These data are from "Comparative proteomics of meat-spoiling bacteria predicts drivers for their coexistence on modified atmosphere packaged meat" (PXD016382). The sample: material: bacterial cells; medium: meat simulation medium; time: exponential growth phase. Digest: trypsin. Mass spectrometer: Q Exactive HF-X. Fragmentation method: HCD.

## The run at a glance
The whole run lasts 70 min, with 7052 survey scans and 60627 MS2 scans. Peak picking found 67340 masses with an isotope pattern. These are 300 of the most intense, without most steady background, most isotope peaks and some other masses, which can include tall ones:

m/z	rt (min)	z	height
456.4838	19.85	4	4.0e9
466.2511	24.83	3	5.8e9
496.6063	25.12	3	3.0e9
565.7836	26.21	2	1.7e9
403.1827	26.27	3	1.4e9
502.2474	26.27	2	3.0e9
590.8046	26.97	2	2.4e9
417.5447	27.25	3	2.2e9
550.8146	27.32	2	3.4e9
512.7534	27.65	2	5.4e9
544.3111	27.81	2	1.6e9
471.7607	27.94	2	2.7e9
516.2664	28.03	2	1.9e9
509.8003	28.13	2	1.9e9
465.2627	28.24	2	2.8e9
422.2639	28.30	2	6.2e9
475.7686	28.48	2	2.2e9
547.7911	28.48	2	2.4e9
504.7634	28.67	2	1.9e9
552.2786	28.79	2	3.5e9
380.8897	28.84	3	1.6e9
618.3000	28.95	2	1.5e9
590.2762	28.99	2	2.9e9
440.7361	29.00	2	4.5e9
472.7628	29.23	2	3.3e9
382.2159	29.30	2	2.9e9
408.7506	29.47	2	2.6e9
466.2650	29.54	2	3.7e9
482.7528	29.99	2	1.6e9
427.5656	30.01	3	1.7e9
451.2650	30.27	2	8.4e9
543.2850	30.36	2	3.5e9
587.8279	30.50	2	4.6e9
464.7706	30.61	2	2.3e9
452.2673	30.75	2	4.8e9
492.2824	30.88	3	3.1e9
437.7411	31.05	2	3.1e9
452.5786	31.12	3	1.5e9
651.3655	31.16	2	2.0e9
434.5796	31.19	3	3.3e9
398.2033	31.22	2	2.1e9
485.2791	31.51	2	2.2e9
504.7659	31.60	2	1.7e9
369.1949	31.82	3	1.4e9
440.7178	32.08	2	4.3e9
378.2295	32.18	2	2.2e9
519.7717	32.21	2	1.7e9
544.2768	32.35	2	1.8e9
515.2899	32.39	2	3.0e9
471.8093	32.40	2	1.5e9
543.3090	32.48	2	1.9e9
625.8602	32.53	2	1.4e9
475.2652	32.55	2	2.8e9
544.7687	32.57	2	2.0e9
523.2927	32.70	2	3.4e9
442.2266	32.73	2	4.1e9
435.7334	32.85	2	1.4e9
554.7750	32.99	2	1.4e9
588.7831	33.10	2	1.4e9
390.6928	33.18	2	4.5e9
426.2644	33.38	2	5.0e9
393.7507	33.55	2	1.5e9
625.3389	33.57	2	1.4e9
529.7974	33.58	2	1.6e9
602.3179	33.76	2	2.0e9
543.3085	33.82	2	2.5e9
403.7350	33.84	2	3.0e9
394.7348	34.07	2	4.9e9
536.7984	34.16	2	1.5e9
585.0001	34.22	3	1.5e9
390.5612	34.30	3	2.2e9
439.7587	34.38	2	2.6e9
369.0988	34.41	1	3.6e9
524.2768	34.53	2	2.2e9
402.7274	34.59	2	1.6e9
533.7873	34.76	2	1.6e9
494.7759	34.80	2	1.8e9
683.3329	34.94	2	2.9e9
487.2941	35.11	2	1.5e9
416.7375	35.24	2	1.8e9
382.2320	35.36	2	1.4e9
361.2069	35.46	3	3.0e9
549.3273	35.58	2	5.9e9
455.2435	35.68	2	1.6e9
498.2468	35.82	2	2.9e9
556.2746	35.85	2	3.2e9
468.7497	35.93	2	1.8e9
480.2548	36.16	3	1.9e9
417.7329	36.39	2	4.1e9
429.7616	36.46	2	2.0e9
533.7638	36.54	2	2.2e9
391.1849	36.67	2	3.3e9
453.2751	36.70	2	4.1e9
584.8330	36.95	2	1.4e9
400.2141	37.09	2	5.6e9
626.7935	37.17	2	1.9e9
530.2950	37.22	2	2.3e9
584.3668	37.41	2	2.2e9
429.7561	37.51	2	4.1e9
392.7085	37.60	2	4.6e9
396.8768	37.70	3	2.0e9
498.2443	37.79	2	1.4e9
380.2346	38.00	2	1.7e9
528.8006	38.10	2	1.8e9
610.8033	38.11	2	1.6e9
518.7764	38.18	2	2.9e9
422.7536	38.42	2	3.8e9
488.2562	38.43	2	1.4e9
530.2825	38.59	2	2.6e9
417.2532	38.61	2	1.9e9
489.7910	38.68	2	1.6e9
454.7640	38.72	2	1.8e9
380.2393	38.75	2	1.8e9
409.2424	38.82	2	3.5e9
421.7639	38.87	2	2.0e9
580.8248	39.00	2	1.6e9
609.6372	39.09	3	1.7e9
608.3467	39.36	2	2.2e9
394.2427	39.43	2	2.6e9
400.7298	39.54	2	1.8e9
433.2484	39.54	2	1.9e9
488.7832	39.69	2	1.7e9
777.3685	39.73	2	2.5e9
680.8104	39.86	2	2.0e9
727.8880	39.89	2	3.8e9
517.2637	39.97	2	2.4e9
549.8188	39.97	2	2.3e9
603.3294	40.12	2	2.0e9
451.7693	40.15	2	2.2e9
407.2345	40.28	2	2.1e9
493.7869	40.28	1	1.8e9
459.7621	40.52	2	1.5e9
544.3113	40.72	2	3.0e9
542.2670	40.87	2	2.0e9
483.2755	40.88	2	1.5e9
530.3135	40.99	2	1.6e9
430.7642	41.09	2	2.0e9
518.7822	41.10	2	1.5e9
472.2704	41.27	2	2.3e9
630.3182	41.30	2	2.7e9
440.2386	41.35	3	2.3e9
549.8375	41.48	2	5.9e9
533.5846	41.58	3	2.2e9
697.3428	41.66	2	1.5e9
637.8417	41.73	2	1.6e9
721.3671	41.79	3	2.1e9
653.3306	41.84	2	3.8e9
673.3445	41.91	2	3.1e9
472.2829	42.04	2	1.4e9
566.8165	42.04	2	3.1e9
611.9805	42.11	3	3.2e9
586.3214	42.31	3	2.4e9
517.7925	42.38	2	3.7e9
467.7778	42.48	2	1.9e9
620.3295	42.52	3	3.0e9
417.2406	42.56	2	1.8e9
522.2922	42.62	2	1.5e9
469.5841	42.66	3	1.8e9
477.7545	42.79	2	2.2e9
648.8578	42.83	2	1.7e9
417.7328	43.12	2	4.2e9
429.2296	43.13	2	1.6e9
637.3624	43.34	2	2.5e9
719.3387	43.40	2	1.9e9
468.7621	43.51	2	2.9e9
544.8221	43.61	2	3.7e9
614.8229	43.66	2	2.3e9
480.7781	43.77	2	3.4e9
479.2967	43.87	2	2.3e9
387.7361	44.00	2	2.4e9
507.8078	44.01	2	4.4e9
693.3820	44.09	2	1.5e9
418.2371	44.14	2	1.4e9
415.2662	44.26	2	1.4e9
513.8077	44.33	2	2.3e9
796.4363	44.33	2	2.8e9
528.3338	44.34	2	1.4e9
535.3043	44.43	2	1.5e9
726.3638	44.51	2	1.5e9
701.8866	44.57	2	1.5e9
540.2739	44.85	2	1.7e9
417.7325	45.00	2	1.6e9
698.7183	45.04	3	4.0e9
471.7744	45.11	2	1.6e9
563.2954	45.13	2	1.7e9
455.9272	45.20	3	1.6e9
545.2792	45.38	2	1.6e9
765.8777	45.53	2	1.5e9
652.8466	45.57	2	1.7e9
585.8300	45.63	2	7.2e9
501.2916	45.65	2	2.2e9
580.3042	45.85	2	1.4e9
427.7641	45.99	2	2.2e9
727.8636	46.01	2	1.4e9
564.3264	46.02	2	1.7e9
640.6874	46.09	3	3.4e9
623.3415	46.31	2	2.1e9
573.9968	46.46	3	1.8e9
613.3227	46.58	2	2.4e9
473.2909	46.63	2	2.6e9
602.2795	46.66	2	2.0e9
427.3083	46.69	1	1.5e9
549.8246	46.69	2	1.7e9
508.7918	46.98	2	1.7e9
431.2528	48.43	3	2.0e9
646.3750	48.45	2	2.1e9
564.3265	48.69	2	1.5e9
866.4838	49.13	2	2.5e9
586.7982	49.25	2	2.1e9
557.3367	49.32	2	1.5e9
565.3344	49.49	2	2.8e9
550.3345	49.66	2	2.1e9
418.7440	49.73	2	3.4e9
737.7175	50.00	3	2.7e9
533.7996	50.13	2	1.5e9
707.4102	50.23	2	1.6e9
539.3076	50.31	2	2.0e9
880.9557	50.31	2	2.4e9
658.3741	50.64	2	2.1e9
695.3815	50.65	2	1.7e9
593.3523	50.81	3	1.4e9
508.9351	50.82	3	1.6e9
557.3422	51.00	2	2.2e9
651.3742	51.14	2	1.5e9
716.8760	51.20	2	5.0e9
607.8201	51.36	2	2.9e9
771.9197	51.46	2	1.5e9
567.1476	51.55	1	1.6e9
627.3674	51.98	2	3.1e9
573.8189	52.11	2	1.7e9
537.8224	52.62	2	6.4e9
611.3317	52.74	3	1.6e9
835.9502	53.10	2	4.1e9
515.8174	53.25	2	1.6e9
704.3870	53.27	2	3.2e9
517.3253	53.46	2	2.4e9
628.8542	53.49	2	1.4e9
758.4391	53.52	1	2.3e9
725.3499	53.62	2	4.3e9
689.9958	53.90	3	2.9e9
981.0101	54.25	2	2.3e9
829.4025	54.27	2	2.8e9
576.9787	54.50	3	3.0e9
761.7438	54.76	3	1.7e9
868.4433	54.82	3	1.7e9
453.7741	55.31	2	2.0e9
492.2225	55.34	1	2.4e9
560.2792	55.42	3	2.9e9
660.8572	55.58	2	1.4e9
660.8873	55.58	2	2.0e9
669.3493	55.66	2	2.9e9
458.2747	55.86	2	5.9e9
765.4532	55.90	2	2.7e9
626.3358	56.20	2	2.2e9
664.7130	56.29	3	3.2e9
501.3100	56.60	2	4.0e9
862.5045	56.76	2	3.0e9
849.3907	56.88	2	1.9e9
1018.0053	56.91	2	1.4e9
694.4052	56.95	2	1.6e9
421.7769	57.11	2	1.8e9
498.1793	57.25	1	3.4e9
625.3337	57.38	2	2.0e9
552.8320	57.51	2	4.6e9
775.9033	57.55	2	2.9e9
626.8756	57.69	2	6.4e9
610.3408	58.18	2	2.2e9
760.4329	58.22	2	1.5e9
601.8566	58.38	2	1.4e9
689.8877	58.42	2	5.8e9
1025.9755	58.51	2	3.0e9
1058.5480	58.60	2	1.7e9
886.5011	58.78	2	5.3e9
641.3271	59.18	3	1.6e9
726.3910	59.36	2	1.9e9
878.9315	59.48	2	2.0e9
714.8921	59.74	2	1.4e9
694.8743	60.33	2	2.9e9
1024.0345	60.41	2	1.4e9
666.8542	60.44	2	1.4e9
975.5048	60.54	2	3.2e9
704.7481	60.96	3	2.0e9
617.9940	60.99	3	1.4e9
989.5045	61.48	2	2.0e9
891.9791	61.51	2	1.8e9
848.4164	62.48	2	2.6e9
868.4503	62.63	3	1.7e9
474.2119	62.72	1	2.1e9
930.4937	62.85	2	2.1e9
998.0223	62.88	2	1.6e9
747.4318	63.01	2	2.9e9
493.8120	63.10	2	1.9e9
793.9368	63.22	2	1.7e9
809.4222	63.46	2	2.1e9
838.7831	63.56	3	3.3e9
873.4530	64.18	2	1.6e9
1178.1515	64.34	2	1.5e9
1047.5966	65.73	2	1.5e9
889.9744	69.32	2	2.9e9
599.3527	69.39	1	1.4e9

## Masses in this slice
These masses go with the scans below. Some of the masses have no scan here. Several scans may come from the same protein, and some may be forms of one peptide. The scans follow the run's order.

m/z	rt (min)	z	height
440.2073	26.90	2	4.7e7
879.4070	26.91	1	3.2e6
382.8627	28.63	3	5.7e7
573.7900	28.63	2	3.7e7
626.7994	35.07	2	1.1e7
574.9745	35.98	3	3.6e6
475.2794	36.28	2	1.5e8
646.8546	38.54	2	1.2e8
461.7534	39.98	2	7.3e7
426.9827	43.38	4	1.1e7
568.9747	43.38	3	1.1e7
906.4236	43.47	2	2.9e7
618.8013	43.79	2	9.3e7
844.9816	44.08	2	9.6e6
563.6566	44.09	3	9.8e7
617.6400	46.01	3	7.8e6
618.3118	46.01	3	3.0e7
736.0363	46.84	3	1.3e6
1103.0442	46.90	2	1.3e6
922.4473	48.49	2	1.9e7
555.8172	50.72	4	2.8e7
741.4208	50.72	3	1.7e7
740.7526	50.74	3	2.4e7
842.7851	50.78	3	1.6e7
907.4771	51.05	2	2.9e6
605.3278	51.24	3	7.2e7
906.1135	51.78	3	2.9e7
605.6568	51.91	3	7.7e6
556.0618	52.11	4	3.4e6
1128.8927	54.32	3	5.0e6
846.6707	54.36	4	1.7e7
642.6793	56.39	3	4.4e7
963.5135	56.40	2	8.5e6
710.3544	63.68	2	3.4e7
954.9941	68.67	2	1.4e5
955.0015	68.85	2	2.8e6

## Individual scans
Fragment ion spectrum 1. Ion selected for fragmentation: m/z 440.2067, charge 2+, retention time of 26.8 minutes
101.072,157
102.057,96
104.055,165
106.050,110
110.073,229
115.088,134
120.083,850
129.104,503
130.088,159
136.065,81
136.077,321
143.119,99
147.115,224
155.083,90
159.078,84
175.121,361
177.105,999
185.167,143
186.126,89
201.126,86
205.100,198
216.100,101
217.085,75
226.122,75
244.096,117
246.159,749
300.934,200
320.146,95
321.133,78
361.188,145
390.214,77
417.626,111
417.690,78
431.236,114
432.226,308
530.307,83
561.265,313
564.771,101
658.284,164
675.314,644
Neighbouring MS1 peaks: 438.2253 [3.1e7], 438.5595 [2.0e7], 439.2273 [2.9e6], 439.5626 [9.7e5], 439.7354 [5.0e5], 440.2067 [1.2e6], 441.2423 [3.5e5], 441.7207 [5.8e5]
Ion assignments:
175.12 → y1
246.16 → y2
361.19 → y3
432.23 → y4
561.27 → y5
675.31 → y6
205.10 → b2
658.28 → y6-NH3
177.11 → a2
216.10 → internal NE-CO
244.10 → internal NE
102.06 → Imm-E
120.08 → Imm-F
Proposed peptide: GFNEADAR
Estimated probability: 99%
Protein: Serine hydroxymethyltransferase (glyA, A0AB35G0V5)

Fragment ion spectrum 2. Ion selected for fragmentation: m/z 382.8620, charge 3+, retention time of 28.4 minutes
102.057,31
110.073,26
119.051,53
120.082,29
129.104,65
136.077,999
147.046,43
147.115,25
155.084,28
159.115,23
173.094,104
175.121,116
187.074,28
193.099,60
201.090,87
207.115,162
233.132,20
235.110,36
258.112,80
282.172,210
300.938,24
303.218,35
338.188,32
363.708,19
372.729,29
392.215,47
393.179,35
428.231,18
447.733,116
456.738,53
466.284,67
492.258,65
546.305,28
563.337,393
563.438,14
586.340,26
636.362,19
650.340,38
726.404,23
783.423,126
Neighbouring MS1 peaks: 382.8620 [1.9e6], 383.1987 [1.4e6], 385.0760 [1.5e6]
Ion assignments:
175.12 → y1
303.22 → y2
466.28 → y3
563.34 → y4
282.17 → y4++
726.40 → y5
363.71 → y5++
783.42 → y6
392.22 → y6++
456.74 → y7++
492.26 → y8++
235.11 → b2
546.31 → y4-NH3
447.73 → y7-H2O++
207.12 → a2
173.09 → internal AE-CO
187.07 → internal EG
201.09 → internal AE
258.11 → internal AEG
102.06 → Imm-E
136.08 → Imm-Y
Proposed peptide: YAEGYPYKR
Estimated probability: 99%
Protein: Serine hydroxymethyltransferase (glyA, A0AB35G0V5)

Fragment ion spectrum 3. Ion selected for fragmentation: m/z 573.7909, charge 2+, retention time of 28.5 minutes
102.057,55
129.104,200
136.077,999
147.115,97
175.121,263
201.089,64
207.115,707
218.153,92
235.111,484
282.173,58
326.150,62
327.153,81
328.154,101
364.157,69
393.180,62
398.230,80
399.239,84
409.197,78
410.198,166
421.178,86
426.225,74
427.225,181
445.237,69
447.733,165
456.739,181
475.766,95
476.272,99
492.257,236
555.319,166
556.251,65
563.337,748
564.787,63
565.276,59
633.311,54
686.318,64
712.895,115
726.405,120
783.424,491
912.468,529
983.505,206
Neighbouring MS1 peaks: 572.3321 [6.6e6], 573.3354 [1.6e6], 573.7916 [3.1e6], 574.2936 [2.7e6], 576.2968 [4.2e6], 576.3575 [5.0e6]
Same neutral mass as scan 2, in a different charge state and at about the same time. Shared peaks include that scan's b2, y1, y4, y4++, y5, y6, y7++ and y8++.
Ion assignments:
175.12 → y1
563.34 → y4
282.17 → y4++
726.41 → y5
783.42 → y6
912.47 → y7
456.74 → y7++
983.51 → y8
492.26 → y8++
235.11 → b2
364.16 → b3
421.18 → b4
447.73 → y7-H2O++
207.12 → a2
393.18 → a4
564.79 → precursor-H2O++
565.28 → precursor-NH3++
201.09 → internal AE
102.06 → Imm-E
136.08 → Imm-Y
Proposed peptide: YAEGYPYKR
Estimated probability: 99%
Protein: Serine hydroxymethyltransferase (glyA, A0AB35G0V5)

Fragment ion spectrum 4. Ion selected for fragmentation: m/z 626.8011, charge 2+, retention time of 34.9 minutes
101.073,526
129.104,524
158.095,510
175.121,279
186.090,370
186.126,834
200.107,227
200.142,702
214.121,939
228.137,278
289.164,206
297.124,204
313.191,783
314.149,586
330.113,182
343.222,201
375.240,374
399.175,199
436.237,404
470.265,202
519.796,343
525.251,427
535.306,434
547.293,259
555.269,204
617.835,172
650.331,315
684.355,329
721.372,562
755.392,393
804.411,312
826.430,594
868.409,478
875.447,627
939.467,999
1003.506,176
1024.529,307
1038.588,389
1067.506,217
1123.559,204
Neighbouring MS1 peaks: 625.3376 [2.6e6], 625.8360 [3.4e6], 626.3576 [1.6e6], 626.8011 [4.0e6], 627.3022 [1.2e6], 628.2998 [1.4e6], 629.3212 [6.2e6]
Ion assignments:
175.12 → y1
289.16 → y2
436.24 → y3
535.31 → y4
650.33 → y5
721.37 → y6
868.41 → y7
1067.51 → y9
186.09 → b2
314.15 → b3
804.41 → y7-CH4SO
875.45 → y8-CH4SO
1003.51 → y9-CH4SO
525.25 → y9-H2O++
297.12 → b3-NH3
158.10 → a2
101.07 → Imm-Q
Proposed peptide: NAQAM[Oxidation]ADVFNR
Estimated probability: 99%
Protein: Serine hydroxymethyltransferase (glyA, A0AB35G0V5)

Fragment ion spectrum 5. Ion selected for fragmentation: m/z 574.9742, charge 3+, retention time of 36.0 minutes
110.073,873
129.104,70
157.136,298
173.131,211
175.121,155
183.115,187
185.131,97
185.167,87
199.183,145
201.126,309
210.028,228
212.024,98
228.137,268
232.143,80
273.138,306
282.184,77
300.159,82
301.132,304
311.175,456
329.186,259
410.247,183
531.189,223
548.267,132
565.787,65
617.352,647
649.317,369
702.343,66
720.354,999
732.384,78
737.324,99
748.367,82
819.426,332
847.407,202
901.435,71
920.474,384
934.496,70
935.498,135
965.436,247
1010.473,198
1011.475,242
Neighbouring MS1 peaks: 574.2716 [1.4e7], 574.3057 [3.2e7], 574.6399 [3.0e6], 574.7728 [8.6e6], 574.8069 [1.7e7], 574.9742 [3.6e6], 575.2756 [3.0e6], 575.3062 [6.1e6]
Ion assignments: no assignments
Proposed peptide: no peptide assigned

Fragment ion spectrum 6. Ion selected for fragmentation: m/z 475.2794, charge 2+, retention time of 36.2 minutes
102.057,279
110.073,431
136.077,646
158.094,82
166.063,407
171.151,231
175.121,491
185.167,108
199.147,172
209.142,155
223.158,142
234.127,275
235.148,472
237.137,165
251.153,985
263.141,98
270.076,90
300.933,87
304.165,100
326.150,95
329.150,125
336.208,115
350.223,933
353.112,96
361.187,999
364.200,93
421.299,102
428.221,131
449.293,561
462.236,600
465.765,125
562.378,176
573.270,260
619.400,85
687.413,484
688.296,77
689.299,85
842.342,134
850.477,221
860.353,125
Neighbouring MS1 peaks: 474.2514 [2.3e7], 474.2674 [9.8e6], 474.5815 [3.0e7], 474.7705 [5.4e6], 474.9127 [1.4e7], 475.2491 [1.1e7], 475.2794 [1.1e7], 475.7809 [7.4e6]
Ion assignments:
687.41 → y6
850.48 → y7
263.14 → b2
573.27 → b5-H2O
235.15 → a2
136.08 → Imm-Y
Proposed peptide: VYAEQVIK
Estimated probability: 90%
Protein: Serine hydroxymethyltransferase (glyA, A0AB35G0V5)

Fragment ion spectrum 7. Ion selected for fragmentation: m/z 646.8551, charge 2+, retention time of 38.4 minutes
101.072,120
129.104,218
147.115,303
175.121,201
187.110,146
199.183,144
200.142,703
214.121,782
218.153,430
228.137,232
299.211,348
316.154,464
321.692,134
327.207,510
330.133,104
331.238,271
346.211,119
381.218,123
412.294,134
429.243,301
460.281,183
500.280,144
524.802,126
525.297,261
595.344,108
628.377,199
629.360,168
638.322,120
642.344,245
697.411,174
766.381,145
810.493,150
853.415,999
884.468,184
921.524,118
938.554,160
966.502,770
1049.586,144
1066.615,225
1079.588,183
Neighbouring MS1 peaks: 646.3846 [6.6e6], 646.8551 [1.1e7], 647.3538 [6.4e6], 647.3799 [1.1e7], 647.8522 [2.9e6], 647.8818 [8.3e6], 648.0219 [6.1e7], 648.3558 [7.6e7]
Ion assignments:
147.12 → y1
218.15 → y2
381.22 → y3
638.32 → y5
766.38 → y6
853.42 → y7
966.50 → y8
1079.59 → y9
214.12 → b3
327.21 → b4
129.10 → y1-H2O
200.14 → y2-H2O
299.21 → a4
101.07 → Imm-Q
Proposed peptide: GGVILSQEQYAK
Estimated probability: 99%
Protein: Serine hydroxymethyltransferase (glyA, A0AB35G0V5)

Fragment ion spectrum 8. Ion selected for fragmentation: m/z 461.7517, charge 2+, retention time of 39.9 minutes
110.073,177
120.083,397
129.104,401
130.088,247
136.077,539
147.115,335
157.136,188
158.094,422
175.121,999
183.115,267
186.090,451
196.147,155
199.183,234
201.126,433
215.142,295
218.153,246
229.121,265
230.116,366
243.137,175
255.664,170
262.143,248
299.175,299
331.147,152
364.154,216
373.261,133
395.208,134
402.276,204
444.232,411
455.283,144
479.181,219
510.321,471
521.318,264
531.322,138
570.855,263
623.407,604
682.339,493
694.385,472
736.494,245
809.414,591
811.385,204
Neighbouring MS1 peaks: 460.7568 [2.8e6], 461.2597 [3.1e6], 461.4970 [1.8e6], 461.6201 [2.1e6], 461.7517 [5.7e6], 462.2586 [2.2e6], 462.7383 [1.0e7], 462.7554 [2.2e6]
Ion assignments:
147.12 → y1
218.15 → y2
402.28 → y4
531.32 → y5
694.39 → y6
809.41 → y7
229.12 → b2
129.10 → y1-H2O
130.09 → y1-NH3
201.13 → a2
364.15 → internal YEA
479.18 → internal DYEA
136.08 → Imm-Y
Proposed peptide: LDYEAIAK
Estimated probability: 99%
Protein: Serine hydroxymethyltransferase (glyA, A0AB35G0V5)

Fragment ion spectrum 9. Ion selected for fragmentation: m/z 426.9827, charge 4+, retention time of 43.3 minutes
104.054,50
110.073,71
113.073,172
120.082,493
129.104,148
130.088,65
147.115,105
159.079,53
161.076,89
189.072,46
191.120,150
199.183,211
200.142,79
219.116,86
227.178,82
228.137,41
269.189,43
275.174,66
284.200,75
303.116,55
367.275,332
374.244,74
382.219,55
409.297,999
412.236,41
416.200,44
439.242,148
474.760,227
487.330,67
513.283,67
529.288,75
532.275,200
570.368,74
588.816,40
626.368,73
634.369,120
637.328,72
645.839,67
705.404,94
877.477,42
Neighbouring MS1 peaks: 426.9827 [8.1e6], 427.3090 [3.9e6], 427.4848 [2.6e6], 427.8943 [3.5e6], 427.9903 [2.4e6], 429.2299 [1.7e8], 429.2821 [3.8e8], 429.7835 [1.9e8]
Ion assignments:
147.12 → y1
275.17 → y3
412.24 → y4
513.28 → y5
626.37 → y6
382.22 → y7++
877.48 → y9
439.24 → y9++
474.76 → y10++
532.28 → y11++
588.82 → y12++
645.84 → y13++
227.18 → b2
284.20 → b3
529.29 → b5
129.10 → y1-H2O
130.09 → y1-NH3
200.14 → y2-H2O
637.33 → y13-NH3++
199.18 → a2
303.12 → internal GMN
416.20 → internal LGMN
104.05 → Imm-M
110.07 → Imm-H
Proposed peptide: ILGMNLDAGGHLTHGAK
Estimated probability: 99%
Protein: Serine hydroxymethyltransferase (glyA, A0AB35G0V5)
Probable co-eluting peptide: FAM[Oxidation]IGLGK/2 at m/z 426.74, with b2 219.12, y4 374.24, y5 487.33, y6 634.37, y7 705.40

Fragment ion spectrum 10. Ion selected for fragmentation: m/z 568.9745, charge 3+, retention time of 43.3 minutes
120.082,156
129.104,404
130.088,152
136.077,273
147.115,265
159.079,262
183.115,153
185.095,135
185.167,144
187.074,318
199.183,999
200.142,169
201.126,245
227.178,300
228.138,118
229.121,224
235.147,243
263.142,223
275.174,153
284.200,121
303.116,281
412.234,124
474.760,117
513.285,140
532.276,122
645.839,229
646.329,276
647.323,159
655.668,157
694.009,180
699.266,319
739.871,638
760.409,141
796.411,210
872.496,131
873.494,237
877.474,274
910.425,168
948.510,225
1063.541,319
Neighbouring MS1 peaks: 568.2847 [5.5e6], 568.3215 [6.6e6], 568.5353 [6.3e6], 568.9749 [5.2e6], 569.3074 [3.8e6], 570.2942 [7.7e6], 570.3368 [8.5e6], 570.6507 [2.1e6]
The same neutral mass as scan 9, in a different charge state and at about the same time. Recurring here: that scan's y1, y3, y4, y5, y9, y10++, y11++ and y13++.
Ion assignments:
147.12 → y1
275.17 → y3
412.23 → y4
513.29 → y5
877.47 → y9
948.51 → y10
474.76 → y10++
1063.54 → y11
532.28 → y11++
645.84 → y13++
739.87 → y15++
796.41 → y16++
227.18 → b2
284.20 → b3
129.10 → y1-H2O
130.09 → y1-NH3
200.14 → y2-H2O
201.13 → y2-NH3
199.18 → a2
159.08 → internal DA-CO
187.07 → internal DA
228.14 → internal NL
229.12 → internal LD
303.12 → internal GMN
Proposed peptide: ILGMNLDAGGHLTHGAK
Estimated probability: 99%
Protein: Serine hydroxymethyltransferase (glyA, A0AB35G0V5)

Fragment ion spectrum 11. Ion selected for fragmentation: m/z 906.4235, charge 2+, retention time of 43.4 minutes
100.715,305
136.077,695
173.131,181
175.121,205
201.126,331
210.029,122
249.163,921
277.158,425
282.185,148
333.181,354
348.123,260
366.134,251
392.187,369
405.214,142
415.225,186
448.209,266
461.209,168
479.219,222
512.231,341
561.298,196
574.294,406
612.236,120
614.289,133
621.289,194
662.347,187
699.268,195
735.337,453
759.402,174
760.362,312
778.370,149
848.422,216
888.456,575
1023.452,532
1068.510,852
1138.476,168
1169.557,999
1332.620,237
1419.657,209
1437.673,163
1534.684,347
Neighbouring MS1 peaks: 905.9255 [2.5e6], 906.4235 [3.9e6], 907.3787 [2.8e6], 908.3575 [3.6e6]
Ion assignments:
175.12 → y1
405.21 → y3
621.29 → y5
735.34 → y6
848.42 → y7
1068.51 → y9
1169.56 → y10
1332.62 → y11
1419.66 → y12
1534.68 → y13
277.16 → b2
392.19 → b3
479.22 → b4
461.21 → b4-H2O
249.16 → a2
348.12 → internal YDS-H2O
366.13 → internal YDS
136.08 → Imm-Y
Proposed peptide: IYDSYTYGLNSETER at M+1
Estimated probability: 99%
Protein: Serine hydroxymethyltransferase (glyA, A0AB35G0V5)

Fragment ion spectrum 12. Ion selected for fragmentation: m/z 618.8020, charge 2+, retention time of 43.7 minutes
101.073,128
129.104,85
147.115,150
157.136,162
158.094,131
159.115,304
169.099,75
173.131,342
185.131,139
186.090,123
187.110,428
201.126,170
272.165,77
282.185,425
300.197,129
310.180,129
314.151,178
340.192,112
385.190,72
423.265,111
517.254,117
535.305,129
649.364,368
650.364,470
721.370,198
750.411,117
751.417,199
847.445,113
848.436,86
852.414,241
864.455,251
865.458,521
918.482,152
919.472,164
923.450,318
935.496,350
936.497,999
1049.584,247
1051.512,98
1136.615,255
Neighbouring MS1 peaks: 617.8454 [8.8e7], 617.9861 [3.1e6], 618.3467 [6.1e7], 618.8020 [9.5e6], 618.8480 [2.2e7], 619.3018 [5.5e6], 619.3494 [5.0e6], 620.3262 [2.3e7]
Compared with scan 4, the neutral mass is about 16.00 Da lighter. Recurring here: that scan's b2, b3, y4 and y6. Shifted by that mass: that scan's y7 to 852.41, y9 to 1051.51.
Ion assignments:
535.31 → y4
721.37 → y6
852.41 → y7
923.45 → y8
1051.51 → y9
186.09 → b2
314.15 → b3
385.19 → b4
517.25 → y9-H2O++
158.09 → a2
101.07 → Imm-Q
Proposed peptide: NAQAMADVFNR
Estimated probability: 99%
Protein: Serine hydroxymethyltransferase (glyA, A0AB35G0V5)
Probable co-eluting peptide: VSIANTPELYK/2 at m/z 617.85, with y1 147.12, b2 187.11, b3 300.20, y2 310.18, y3 423.27, y5 649.36, y6 750.41, y7 864.46, y8 935.50

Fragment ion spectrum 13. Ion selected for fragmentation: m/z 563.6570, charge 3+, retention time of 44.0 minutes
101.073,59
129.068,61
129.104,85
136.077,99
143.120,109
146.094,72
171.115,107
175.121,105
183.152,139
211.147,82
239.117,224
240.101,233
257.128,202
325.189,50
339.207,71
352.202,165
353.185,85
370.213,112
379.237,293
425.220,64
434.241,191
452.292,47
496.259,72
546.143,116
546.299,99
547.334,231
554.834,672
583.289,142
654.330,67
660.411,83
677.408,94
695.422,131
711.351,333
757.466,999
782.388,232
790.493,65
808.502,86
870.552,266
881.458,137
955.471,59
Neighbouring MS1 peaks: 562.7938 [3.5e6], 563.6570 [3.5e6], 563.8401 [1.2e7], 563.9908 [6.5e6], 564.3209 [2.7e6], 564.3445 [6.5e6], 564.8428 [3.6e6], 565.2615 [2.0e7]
Ion assignments:
175.12 → y1
425.22 → y3
496.26 → y4
583.29 → y5
654.33 → y6
711.35 → y7
782.39 → y8
881.46 → y9
695.42 → b6
808.50 → b7
339.21 → b3-H2O
677.41 → b6-H2O
790.49 → b7-H2O
452.29 → internal PQLI
101.07 → Imm-Q
136.08 → Imm-Y
Proposed peptide: EVKPQLIVAGASAYSR
Estimated probability: 99%
Protein: Serine hydroxymethyltransferase (glyA, A0AB35G0V5)

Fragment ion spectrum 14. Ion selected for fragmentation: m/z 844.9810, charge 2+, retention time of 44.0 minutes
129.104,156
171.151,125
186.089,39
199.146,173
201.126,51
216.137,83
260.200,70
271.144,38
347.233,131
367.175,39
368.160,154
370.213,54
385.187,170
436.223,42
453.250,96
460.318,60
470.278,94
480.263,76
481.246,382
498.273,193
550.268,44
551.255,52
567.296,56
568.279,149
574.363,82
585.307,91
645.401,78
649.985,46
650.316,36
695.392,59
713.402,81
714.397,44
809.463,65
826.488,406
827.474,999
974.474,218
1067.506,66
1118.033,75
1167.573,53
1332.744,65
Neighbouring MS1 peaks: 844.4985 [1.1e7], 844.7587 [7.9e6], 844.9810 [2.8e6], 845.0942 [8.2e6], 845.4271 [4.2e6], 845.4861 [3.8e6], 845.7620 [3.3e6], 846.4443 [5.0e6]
Ion assignments:
1332.74 → y13
714.40 → b14++
201.13 → a2
Proposed peptide: EVKPQLIVAGASAYSR
Estimated probability: 60%
Protein: Serine hydroxymethyltransferase (glyA, A0AB35G0V5), if the peptide is right

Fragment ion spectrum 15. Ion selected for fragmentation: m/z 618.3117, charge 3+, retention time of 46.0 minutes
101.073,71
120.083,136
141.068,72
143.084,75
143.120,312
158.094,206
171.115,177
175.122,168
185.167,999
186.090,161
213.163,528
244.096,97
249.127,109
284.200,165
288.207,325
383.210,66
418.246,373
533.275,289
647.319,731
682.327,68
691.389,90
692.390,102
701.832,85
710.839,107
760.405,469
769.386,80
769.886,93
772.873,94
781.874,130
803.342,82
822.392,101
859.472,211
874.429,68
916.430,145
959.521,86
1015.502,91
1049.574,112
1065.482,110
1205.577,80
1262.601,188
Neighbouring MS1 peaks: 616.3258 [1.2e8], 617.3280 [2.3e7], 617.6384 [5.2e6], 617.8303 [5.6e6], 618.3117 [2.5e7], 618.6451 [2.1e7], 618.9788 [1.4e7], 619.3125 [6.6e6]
Ion assignments:
175.12 → y1
288.21 → y2
769.39 → y13++
186.09 → b2
158.09 → a2
120.08 → Imm-F
769.89 → y13++ iso1
Proposed peptide: NAQAMADVFNRTEDIR at M+2
Estimated probability: 50%
Protein: Serine hydroxymethyltransferase (glyA, A0AB35G0V5), if the peptide is right

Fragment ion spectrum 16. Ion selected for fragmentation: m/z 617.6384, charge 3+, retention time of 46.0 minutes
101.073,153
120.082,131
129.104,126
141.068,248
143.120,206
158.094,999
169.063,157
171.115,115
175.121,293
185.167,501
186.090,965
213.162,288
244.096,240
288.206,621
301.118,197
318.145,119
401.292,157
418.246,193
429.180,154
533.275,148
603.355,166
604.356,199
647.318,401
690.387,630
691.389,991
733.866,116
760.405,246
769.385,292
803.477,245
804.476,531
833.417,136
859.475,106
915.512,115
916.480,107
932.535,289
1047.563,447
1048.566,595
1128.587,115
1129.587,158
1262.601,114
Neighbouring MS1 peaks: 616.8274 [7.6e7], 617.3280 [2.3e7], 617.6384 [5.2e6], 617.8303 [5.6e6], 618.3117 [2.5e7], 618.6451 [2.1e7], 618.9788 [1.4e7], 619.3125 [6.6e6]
Ion assignments:
175.12 → y1
288.21 → y2
733.87 → y12++
769.39 → y13++
833.42 → y14++
186.09 → b2
169.06 → b2-NH3
158.09 → a2
101.07 → Imm-Q
120.08 → Imm-F
Proposed peptide: NAQAMADVFNRTEDIR
Estimated probability: 90%
Protein: Serine hydroxymethyltransferase (glyA, A0AB35G0V5)

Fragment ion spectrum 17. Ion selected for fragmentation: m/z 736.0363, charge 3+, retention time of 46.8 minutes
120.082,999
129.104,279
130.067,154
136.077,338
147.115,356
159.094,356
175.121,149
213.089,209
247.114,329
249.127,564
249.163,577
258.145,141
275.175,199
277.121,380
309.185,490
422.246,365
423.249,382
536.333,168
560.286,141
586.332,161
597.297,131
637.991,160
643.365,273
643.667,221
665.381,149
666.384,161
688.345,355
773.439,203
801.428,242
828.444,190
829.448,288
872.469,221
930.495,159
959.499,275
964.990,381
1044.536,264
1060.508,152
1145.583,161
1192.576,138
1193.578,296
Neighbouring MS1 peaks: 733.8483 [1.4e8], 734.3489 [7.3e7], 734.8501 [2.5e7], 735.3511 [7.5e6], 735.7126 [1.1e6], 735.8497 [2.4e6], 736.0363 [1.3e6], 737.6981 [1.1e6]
Ion assignments:
175.12 → y1
560.29 → y5
688.35 → y6
801.43 → y7
872.47 → y8
959.50 → y9
1145.58 → y10
1060.51 → b9
120.08 → Imm-F
159.09 → Imm-W
Proposed peptide: SFKEQDPEVWSAIQQEGAR at M+1
Estimated probability: 90%
Protein: Serine hydroxymethyltransferase (glyA, A0AB35G0V5)

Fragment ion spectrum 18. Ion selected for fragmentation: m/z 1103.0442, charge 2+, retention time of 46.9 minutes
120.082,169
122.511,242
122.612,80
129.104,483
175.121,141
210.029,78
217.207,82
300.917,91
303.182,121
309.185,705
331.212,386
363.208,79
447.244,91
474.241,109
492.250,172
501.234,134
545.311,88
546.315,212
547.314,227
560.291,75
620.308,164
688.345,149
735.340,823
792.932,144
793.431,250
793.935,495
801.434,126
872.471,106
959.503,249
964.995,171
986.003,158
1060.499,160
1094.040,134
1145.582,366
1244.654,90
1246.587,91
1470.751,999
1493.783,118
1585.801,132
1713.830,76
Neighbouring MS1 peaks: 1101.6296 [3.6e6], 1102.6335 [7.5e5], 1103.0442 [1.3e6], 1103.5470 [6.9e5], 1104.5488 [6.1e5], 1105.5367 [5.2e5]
Ion assignments:
175.12 → y1
303.18 → y3
560.29 → y5
688.35 → y6
801.43 → y7
872.47 → y8
959.50 → y9
1145.58 → y10
1244.65 → y11
1470.75 → y13
1713.83 → y15
986.00 → y17++
363.21 → b3
492.25 → b4
620.31 → b5
735.34 → b6
1060.50 → b9
1246.59 → b10
474.24 → b4-H2O
1094.04 → precursor-H2O++
501.23 → internal KEQD
120.08 → Imm-F
Proposed peptide: SFKEQDPEVWSAIQQEGAR
Estimated probability: 99%
Protein: Serine hydroxymethyltransferase (glyA, A0AB35G0V5)

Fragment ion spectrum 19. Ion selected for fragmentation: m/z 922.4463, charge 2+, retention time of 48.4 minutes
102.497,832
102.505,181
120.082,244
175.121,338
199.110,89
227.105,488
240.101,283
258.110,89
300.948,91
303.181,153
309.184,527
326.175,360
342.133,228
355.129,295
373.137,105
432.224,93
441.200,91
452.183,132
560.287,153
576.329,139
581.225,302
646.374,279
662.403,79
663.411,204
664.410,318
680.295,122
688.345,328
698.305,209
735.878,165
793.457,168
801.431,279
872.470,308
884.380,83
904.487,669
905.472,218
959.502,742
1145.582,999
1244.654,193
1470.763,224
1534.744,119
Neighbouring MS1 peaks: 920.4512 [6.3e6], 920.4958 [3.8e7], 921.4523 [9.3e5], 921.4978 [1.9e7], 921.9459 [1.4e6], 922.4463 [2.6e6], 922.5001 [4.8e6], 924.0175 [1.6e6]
Ion assignments:
175.12 → y1
303.18 → y3
432.22 → y4
560.29 → y5
688.35 → y6
801.43 → y7
872.47 → y8
959.50 → y9
1145.58 → y10
1244.65 → y11
1470.76 → y13
735.88 → y13++
258.11 → b2
373.14 → b3
698.31 → b6
884.38 → b7
240.10 → b2-H2O
355.13 → b3-H2O
452.18 → b4-H2O
581.23 → b5-H2O
680.30 → b6-H2O
199.11 → internal PE-CO
227.11 → internal PE
326.18 → internal PEV
342.13 → internal DPE
441.20 → internal DPEV
Proposed peptide: EQDPEVWSAIQQEGAR at M+1
Estimated probability: 99%
Protein: Serine hydroxymethyltransferase (glyA, A0AB35G0V5)

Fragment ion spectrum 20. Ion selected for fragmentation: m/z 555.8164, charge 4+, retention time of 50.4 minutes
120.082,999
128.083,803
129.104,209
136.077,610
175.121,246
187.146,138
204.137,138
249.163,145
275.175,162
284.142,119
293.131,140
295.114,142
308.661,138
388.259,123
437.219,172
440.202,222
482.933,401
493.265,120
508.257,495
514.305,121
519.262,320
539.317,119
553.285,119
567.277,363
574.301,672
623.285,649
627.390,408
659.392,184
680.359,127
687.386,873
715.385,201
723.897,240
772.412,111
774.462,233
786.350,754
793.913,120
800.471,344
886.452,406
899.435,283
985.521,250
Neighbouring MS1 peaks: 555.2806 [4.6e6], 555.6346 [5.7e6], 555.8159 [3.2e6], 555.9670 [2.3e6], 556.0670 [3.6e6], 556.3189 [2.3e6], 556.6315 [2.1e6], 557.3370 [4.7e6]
Ion assignments:
204.14 → y2
275.18 → y3
388.26 → y4
539.32 → y11++
723.90 → y15++
482.93 → y15+++
514.31 → b5
627.39 → b6
774.46 → b7
129.10 → y1-H2O
715.39 → y15-NH3++
120.08 → Imm-F
Proposed peptide: KLNSAIFPGSQGGPLEHVIAGK
Estimated probability: 90%
Protein: Serine hydroxymethyltransferase (glyA, A0AB35G0V5)

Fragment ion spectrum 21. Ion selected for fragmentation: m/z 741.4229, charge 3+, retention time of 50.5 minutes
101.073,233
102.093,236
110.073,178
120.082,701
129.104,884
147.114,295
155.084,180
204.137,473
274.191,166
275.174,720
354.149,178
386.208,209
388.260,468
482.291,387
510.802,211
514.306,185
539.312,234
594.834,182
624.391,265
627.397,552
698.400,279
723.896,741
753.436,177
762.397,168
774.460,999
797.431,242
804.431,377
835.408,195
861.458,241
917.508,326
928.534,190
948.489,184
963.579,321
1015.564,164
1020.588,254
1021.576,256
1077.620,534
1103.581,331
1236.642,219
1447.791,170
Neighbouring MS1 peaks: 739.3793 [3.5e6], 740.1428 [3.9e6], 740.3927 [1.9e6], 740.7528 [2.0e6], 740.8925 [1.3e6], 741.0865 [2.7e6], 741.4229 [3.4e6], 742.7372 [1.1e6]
Ion assignments:
147.11 → y1
204.14 → y2
275.17 → y3
388.26 → y4
624.39 → y6
753.44 → y7
963.58 → y9
482.29 → y9++
1020.59 → y10
510.80 → y10++
1077.62 → y11
539.31 → y11++
723.90 → y15++
797.43 → y16++
514.31 → b5
774.46 → b7
928.53 → b9
1015.56 → b10
129.10 → y1-H2O
594.83 → y12-NH3++
155.08 → internal PG
386.21 → internal LNSA
101.07 → Imm-Q
110.07 → Imm-H
120.08 → Imm-F
Proposed peptide: KLNSAIFPGSQGGPLEHVIAGK at M+2
Estimated probability: 99%
Protein: Serine hydroxymethyltransferase (glyA, A0AB35G0V5)

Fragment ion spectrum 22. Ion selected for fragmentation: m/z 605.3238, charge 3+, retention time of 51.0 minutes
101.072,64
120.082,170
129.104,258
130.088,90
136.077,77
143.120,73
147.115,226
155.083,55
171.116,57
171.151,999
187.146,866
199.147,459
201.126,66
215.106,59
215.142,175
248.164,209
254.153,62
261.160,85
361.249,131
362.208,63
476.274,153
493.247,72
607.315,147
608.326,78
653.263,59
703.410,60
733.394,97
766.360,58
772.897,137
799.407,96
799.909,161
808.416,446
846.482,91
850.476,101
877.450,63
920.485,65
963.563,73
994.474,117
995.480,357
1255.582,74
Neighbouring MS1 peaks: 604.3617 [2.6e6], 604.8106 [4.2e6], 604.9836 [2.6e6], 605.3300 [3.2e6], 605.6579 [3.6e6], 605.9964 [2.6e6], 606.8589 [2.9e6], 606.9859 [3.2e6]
Ion assignments:
147.12 → y1
248.16 → y2
361.25 → y3
476.27 → y4
703.41 → y6
850.48 → y7
963.56 → y8
772.90 → y14++
808.42 → y15++
199.15 → b2
129.10 → y1-H2O
130.09 → y1-NH3
799.41 → y15-H2O++
799.91 → y15-NH3++
171.15 → a2
143.12 → internal VA-CO
171.12 → internal VA
187.15 → internal LT-CO
215.14 → internal LT
120.08 → Imm-F
Proposed peptide: VVAGGTDNHLFNLDLTK
Estimated probability: 90%
Protein: Serine hydroxymethyltransferase (glyA, A0AB35G0V5)

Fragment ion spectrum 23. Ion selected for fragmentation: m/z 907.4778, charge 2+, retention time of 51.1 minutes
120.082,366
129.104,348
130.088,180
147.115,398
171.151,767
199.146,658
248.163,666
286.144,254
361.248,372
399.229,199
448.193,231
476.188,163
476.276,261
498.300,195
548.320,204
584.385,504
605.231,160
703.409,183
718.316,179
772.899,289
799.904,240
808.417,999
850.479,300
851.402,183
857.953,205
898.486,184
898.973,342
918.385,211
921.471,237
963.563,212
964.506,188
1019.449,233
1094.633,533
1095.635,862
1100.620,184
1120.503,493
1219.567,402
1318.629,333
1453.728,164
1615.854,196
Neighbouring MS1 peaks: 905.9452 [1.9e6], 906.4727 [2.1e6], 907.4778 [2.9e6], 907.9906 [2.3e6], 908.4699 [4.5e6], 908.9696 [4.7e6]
The same neutral mass as scan 22, in a different charge state and at about the same time. Recurring here: scan 22's y2, y3, y4, y6, y7, y8, y14++ and y15++.
Ion assignments:
147.12 → y1
248.16 → y2
361.25 → y3
476.28 → y4
703.41 → y6
850.48 → y7
963.56 → y8
1100.62 → y9
772.90 → y14++
808.42 → y15++
857.95 → y16++
199.15 → b2
1453.73 → b14
129.10 → y1-H2O
130.09 → y1-NH3
799.90 → y15-NH3++
171.15 → a2
898.49 → precursor-H2O++
898.97 → precursor-NH3++
120.08 → Imm-F
Proposed peptide: VVAGGTDNHLFNLDLTK
Estimated probability: 90%
Protein: Serine hydroxymethyltransferase (glyA, A0AB35G0V5)

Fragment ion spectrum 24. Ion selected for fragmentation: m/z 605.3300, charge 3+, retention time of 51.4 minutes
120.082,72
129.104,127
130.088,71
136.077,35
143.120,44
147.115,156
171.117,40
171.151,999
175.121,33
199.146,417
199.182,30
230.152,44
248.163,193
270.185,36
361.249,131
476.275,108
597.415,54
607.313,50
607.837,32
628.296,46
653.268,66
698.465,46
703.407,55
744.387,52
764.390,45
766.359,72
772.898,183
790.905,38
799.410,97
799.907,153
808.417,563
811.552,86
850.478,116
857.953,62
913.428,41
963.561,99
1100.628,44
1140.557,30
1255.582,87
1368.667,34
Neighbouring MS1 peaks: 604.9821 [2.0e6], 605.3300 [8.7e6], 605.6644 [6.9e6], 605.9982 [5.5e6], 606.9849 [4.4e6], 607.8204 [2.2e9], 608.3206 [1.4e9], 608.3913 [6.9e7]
Same precursor as scan 22 and at about the same time. The peaks in common include that scan's y2, y3, y4, y6, y7, y8, y14++ and y15++.
Ion assignments:
147.12 → y1
248.16 → y2
361.25 → y3
476.28 → y4
703.41 → y6
850.48 → y7
963.56 → y8
1100.63 → y9
607.84 → y10++
744.39 → y13++
772.90 → y14++
808.42 → y15++
857.95 → y16++
199.15 → b2
270.19 → b3
129.10 → y1-H2O
130.09 → y1-NH3
230.15 → y2-H2O
764.39 → y14-NH3++
799.41 → y15-H2O++
799.91 → y15-NH3++
171.15 → a2
143.12 → internal VA-CO
171.12 → internal VA
120.08 → Imm-F
Proposed peptide: VVAGGTDNHLFNLDLTK
Estimated probability: 99%
Protein: Serine hydroxymethyltransferase (glyA, A0AB35G0V5)

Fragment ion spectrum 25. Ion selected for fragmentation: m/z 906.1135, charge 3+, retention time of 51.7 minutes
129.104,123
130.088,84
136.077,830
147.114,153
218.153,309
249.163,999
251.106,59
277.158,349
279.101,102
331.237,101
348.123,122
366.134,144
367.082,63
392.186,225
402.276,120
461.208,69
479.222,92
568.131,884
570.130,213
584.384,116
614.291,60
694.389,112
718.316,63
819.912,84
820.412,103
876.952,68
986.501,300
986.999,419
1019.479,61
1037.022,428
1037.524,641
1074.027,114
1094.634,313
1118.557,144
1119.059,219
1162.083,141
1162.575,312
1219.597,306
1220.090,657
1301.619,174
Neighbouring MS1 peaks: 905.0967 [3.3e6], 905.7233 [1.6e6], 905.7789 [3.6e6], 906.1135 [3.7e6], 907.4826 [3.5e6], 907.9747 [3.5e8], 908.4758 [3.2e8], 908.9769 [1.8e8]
Ion assignments:
147.11 → y1
218.15 → y2
331.24 → y3
402.28 → y4
694.39 → y6
819.91 → y14++
986.50 → y17++
1037.02 → y18++
1118.56 → y19++
1219.60 → y21++
277.16 → b2
392.19 → b3
479.22 → b4
129.10 → y1-H2O
130.09 → y1-NH3
461.21 → b4-H2O
249.16 → a2
251.11 → internal SY
279.10 → internal YD
348.12 → internal YDS-H2O
366.13 → internal YDS
136.08 → Imm-Y
820.41 → y14++ iso1
987.00 → y17++ iso1
1037.52 → y18++ iso1
1119.06 → y19++ iso1
1220.09 → y21++ iso1
Proposed peptide: IYDSYTYGLNSETERLDYEAIAK at M+2
Estimated probability: 98%
Protein: Serine hydroxymethyltransferase (glyA, A0AB35G0V5)

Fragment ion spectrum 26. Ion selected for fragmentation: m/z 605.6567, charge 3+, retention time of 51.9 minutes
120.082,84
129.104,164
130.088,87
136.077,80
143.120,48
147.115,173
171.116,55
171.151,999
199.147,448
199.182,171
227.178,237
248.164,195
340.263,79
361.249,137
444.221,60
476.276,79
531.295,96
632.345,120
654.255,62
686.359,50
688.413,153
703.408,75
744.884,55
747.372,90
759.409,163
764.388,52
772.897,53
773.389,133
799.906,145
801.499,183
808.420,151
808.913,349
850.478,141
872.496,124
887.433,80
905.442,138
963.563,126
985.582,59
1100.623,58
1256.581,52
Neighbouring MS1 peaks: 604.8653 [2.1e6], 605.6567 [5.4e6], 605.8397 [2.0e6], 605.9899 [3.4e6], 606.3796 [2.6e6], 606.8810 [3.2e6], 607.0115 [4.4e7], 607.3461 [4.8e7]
Against scan 24, this peptide measures about 0.98 Da heavier. Recurring here: scan 24's y1, y2, y3, y4, y6, y7, y8 and y9. Moved by the same mass, divided by the ion's charge: scan 24's y13++ to 744.88, y14++ to 773.39, y15++ to 808.91.
Ion assignments:
147.12 → y1
248.16 → y2
361.25 → y3
476.28 → y4
703.41 → y6
850.48 → y7
963.56 → y8
1100.62 → y9
744.88 → y13++
773.39 → y14++
808.91 → y15++
199.15 → b2
129.10 → y1-H2O
130.09 → y1-NH3
764.39 → y14-H2O++
799.91 → y15-H2O++
171.15 → a2
143.12 → internal VA-CO
171.12 → internal VA
120.08 → Imm-F
Proposed peptide: VVAGGTDN[Deamidated]HLFNLDLTK
Estimated probability: 90%
Protein: Serine hydroxymethyltransferase (glyA, A0AB35G0V5)

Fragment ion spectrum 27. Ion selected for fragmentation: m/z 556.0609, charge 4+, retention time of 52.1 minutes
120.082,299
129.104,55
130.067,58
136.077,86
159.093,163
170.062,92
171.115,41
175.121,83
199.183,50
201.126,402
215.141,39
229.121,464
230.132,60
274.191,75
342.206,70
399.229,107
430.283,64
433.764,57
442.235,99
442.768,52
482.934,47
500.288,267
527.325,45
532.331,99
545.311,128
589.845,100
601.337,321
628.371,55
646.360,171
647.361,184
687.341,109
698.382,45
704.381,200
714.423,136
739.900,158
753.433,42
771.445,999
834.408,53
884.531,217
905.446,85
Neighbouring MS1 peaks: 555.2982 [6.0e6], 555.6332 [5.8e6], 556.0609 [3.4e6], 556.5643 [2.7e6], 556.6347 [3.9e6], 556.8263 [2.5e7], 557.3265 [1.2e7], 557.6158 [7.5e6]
Ion assignments: no assignments
Proposed peptide: unidentified

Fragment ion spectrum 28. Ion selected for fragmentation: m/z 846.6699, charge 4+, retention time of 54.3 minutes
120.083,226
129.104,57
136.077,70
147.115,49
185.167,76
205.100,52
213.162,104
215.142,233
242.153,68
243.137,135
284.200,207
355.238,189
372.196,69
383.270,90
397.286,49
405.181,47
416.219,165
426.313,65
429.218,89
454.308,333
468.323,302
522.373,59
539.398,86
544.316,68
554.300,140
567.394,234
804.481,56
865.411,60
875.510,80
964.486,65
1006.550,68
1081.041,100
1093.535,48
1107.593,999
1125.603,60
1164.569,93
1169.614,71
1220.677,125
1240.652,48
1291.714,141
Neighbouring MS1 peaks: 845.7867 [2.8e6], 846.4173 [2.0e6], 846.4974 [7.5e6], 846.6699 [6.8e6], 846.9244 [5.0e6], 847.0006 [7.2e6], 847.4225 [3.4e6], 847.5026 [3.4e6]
Ion assignments:
147.12 → y1
416.22 → y4
544.32 → y5
875.51 → y8
1006.55 → y9
1169.61 → y10
1240.65 → y11
1081.04 → y21++
243.14 → b2
129.10 → y1-H2O
372.20 → b3-H2O
429.22 → b4-H2O
215.14 → a2
405.18 → internal FGAE
120.08 → Imm-F
136.08 → Imm-Y
Proposed peptide: ELFGAEYANVQPHSGSQANAAAYMAFLKPGDK at M+1
Estimated probability: 75%
Other possibilities: ELFGAEYAN[Deamidated]VQPHSGSQANAAAYMAFLKPGDK (confidence 10%)
Protein: Serine hydroxymethyltransferase (glyA, A0AB35G0V5)

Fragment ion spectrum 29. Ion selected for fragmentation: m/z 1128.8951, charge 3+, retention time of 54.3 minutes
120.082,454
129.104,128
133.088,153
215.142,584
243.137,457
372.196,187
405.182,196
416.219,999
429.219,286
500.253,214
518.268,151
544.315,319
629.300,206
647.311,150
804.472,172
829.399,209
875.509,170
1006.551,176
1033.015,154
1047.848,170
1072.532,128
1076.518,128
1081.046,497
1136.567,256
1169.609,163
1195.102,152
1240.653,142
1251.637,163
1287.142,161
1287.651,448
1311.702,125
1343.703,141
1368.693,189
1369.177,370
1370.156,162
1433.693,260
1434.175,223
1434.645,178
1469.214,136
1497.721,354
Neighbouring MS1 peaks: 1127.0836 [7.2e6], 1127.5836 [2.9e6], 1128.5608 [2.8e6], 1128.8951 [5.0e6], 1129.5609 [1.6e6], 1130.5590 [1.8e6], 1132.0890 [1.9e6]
Ion assignments:
416.22 → y4
544.32 → y5
804.47 → y7
875.51 → y8
1006.55 → y9
1169.61 → y10
1240.65 → y11
1311.70 → y12
1081.05 → y21++
1195.10 → y23++
1287.65 → y25++
1369.18 → y26++
1433.69 → y27++
1469.21 → y28++
1497.72 → y29++
1047.85 → y30+++
243.14 → b2
518.27 → b5
647.31 → b6
129.10 → y1-H2O
1072.53 → y21-NH3++
1136.57 → y22-H2O++
372.20 → b3-H2O
429.22 → b4-H2O
500.25 → b5-H2O
629.30 → b6-H2O
1076.52 → b10-H2O
215.14 → a2
405.18 → internal FGAE
120.08 → Imm-F
Proposed peptide: ELFGAEYANVQ[Deamidated]PHSGSQANAAAYMAFLKPGDK at M+1
Estimated probability: 65%
Other possibilities: ELFGAEYANVQPHSGSQAN[Deamidated]AAAYMAFLKPGDK at M+1 (confidence 10%)
Protein: Serine hydroxymethyltransferase (glyA, A0AB35G0V5), if the peptide is right

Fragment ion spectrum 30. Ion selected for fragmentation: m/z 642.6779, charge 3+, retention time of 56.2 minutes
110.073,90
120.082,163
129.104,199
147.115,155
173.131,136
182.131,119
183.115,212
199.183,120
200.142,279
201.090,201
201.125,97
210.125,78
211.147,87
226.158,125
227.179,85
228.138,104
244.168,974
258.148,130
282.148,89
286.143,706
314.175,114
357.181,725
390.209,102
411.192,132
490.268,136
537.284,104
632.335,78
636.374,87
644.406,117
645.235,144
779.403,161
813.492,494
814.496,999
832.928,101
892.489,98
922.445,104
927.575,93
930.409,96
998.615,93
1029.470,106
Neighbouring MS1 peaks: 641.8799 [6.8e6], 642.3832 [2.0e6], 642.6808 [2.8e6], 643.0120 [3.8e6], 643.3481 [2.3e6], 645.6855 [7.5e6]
Ion assignments:
147.12 → y1
244.17 → y2
228.14 → b2
129.10 → y1-H2O
210.13 → b2-H2O
282.15 → b3-NH3
411.19 → b4-NH3
636.37 → b6-H2O
832.93 → b15-H2O++
200.14 → a2
110.07 → Imm-H
Proposed peptide: QVAELIVTAIHNYDDPK
Estimated probability: 60%
Protein: Serine hydroxymethyltransferase (glyA, A0AB35G0V5), if the peptide is right

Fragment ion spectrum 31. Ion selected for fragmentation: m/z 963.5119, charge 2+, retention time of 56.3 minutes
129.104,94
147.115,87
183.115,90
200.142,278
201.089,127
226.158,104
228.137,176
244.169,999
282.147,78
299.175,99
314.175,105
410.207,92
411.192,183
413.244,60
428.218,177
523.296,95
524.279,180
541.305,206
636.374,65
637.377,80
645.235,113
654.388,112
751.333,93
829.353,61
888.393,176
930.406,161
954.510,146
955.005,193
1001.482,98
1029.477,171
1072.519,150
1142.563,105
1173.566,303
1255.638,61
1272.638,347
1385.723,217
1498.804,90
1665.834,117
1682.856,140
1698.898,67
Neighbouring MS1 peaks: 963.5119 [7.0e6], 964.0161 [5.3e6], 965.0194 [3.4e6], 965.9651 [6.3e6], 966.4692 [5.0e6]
Ion assignments:
147.12 → y1
244.17 → y2
751.33 → y6
888.39 → y7
1001.48 → y8
1072.52 → y9
1173.57 → y10
1272.64 → y11
1385.72 → y12
1498.80 → y13
1698.90 → y15
228.14 → b2
299.18 → b3
428.22 → b4
541.31 → b5
654.39 → b6
1682.86 → b15
129.10 → y1-H2O
226.16 → y2-H2O
282.15 → b3-NH3
410.21 → b4-H2O
411.19 → b4-NH3
523.30 → b5-H2O
524.28 → b5-NH3
636.37 → b6-H2O
1665.83 → b15-NH3
200.14 → a2
954.51 → precursor-H2O++
955.01 → precursor-NH3++
201.09 → internal AE
314.18 → internal AEL
413.24 → internal VAEL
Proposed peptide: QVAELIVTAIHNYDDPK
Estimated probability: 99%
Protein: Serine hydroxymethyltransferase (glyA, A0AB35G0V5)

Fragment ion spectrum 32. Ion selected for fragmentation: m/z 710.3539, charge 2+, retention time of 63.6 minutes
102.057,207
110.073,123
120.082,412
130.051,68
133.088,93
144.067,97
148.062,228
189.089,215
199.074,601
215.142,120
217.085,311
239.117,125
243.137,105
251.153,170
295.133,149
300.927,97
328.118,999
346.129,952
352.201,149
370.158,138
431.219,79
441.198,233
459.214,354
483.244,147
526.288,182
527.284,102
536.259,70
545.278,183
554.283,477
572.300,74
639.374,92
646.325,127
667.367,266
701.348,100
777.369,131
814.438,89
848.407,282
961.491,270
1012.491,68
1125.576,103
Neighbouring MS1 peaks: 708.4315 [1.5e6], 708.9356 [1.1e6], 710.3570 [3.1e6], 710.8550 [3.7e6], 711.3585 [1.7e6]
Ion assignments:
148.06 → y1
295.13 → y2
545.28 → y4
646.33 → y5
777.37 → y6
848.41 → y7
961.49 → y8
217.09 → b2
346.13 → b3
459.21 → b4
572.30 → b5
1012.49 → b9
1125.58 → b10
130.05 → y1-H2O
199.07 → b2-H2O
328.12 → b3-H2O
441.20 → b4-H2O
554.28 → b5-H2O
189.09 → a2
431.22 → a4
701.35 → precursor-H2O++
215.14 → internal EI-CO
239.12 → internal TH
243.14 → internal EI
251.15 → internal HL
352.20 → internal THL
370.16 → internal MTH
483.24 → internal MTHL
102.06 → Imm-E
110.07 → Imm-H
120.08 → Imm-F
Proposed peptide: DTEILAMTHLFE
Estimated probability: 99%
Protein: Serine hydroxymethyltransferase (glyA, A0AB35G0V5)

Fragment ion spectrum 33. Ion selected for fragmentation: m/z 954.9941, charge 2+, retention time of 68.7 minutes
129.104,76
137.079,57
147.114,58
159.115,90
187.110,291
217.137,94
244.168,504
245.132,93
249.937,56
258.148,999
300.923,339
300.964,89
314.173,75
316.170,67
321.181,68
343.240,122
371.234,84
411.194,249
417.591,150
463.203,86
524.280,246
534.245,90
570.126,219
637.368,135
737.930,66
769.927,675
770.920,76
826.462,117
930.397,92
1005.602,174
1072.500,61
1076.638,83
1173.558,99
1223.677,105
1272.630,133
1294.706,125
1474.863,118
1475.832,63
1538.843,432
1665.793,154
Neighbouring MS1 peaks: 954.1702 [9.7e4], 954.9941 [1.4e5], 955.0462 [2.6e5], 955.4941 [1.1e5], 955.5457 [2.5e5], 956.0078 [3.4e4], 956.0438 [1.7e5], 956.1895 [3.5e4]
Compared with scan 31, the neutral mass is about 17.04 Da lighter. Shared peaks include scan 31's y1, y2, y9, y10 and y11. Moved by the same mass: that scan's b5 to 524.28, b6 to 637.37, b15 to 1665.79.
Ion assignments:
147.11 → y1
244.17 → y2
1072.50 → y9
1173.56 → y10
1272.63 → y11
411.19 → b4
524.28 → b5
637.37 → b6
1665.79 → b15
129.10 → y1-H2O
314.17 → internal AEL
Proposed peptide: [Gln->pyro-Glu]-QVAELIVTAIHNYDDPK
Estimated probability: 90%
Protein: Serine hydroxymethyltransferase (glyA, A0AB35G0V5)

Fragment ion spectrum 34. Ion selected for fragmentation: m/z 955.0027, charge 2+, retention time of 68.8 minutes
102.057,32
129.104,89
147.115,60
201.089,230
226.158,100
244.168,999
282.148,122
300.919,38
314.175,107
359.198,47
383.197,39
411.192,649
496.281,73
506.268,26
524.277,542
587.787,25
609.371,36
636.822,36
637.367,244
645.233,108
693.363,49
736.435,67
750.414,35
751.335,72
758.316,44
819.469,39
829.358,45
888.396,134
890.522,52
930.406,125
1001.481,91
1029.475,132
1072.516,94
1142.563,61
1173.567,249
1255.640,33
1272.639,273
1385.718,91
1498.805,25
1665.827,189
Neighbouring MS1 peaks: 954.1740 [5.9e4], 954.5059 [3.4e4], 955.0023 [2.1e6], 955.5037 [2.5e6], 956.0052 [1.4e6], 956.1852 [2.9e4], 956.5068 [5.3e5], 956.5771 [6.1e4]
Same precursor as scan 33 and at about the same time. The peaks in common include scan 33's b5, b6, b15, y1, y2, y9, y10 and y11.
Ion assignments:
147.12 → y1
244.17 → y2
359.20 → y3
751.34 → y6
888.40 → y7
1001.48 → y8
1072.52 → y9
1173.57 → y10
1272.64 → y11
636.82 → y11++
1385.72 → y12
693.36 → y12++
1498.81 → y13
282.15 → b3
411.19 → b4
524.28 → b5
637.37 → b6
736.44 → b7
1665.83 → b15
129.10 → y1-H2O
226.16 → y2-H2O
506.27 → b5-H2O
819.47 → b8-H2O
383.20 → a4
496.28 → a5
609.37 → a6
201.09 → internal AE
314.18 → internal AEL
102.06 → Imm-E
Proposed peptide: [Gln->pyro-Glu]-QVAELIVTAIHNYDDPK
Estimated probability: 99%
Protein: Serine hydroxymethyltransferase (glyA, A0AB35G0V5)

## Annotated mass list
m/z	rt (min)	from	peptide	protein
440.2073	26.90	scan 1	GFNEADAR	glyA
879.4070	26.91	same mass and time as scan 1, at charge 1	GFNEADAR	glyA
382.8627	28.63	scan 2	YAEGYPYKR	glyA
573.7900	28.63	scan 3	YAEGYPYKR	glyA
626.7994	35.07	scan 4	NAQAM[Oxidation]ADVFNR	glyA
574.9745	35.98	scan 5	unlabelled	-
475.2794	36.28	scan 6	VYAEQVIK	glyA
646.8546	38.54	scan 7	GGVILSQEQYAK	glyA
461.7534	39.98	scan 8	LDYEAIAK	glyA
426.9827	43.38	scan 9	ILGMNLDAGGHLTHGAK	glyA
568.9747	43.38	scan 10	ILGMNLDAGGHLTHGAK	glyA
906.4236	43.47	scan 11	IYDSYTYGLNSETER at M+1	glyA
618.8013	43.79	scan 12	NAQAMADVFNR	glyA
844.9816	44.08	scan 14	EVKPQLIVAGASAYSR (uncertain)	glyA, if the peptide is right
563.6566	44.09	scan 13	EVKPQLIVAGASAYSR	glyA
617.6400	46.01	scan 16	NAQAMADVFNRTEDIR	glyA
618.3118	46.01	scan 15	NAQAMADVFNRTEDIR at M+2 (uncertain)	glyA, if the peptide is right
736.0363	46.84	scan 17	SFKEQDPEVWSAIQQEGAR at M+1	glyA
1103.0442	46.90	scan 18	SFKEQDPEVWSAIQQEGAR	glyA
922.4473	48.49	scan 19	EQDPEVWSAIQQEGAR at M+1	glyA
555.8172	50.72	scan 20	KLNSAIFPGSQGGPLEHVIAGK	glyA
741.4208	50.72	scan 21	KLNSAIFPGSQGGPLEHVIAGK at M+2	glyA
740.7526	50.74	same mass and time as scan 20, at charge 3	KLNSAIFPGSQGGPLEHVIAGK	glyA
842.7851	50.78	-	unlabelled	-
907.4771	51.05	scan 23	VVAGGTDNHLFNLDLTK	glyA
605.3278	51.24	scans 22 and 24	VVAGGTDNHLFNLDLTK	glyA
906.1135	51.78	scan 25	IYDSYTYGLNSETERLDYEAIAK at M+2	glyA
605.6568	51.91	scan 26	VVAGGTDN[Deamidated]HLFNLDLTK	glyA
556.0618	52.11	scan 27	unlabelled	-
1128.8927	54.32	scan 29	ELFGAEYANVQ[Deamidated]PHSGSQANAAAYMAFLKPGDK at M+1 (uncertain)	glyA, if the peptide is right
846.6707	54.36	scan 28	ELFGAEYANVQPHSGSQANAAAYMAFLKPGDK at M+1 (uncertain)	glyA
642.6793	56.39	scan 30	QVAELIVTAIHNYDDPK (uncertain)	glyA, if the peptide is right
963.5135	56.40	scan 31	QVAELIVTAIHNYDDPK	glyA
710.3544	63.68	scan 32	DTEILAMTHLFE	glyA
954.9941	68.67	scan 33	[Gln->pyro-Glu]-QVAELIVTAIHNYDDPK	glyA
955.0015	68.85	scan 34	[Gln->pyro-Glu]-QVAELIVTAIHNYDDPK	glyA

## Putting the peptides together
- Scans 1, 2, 3, 4, 6, 7, 8, 9, 10, 11, 12, 13, 16, 17, 18, 19, 20, 21, 22, 23, 24, 25, 26, 28, 31, 32, 33 and 34: 18 peptides of Serine hydroxymethyltransferase (glyA, A0AB35G0V5). These scans cover residues 2-20, 50-58, 79-127, 134-156, 160-175, 232-265, 279-319, 367-391 and 399-410 of its 410 residues. Scans 14, 15, 29 and 30 may belong here too.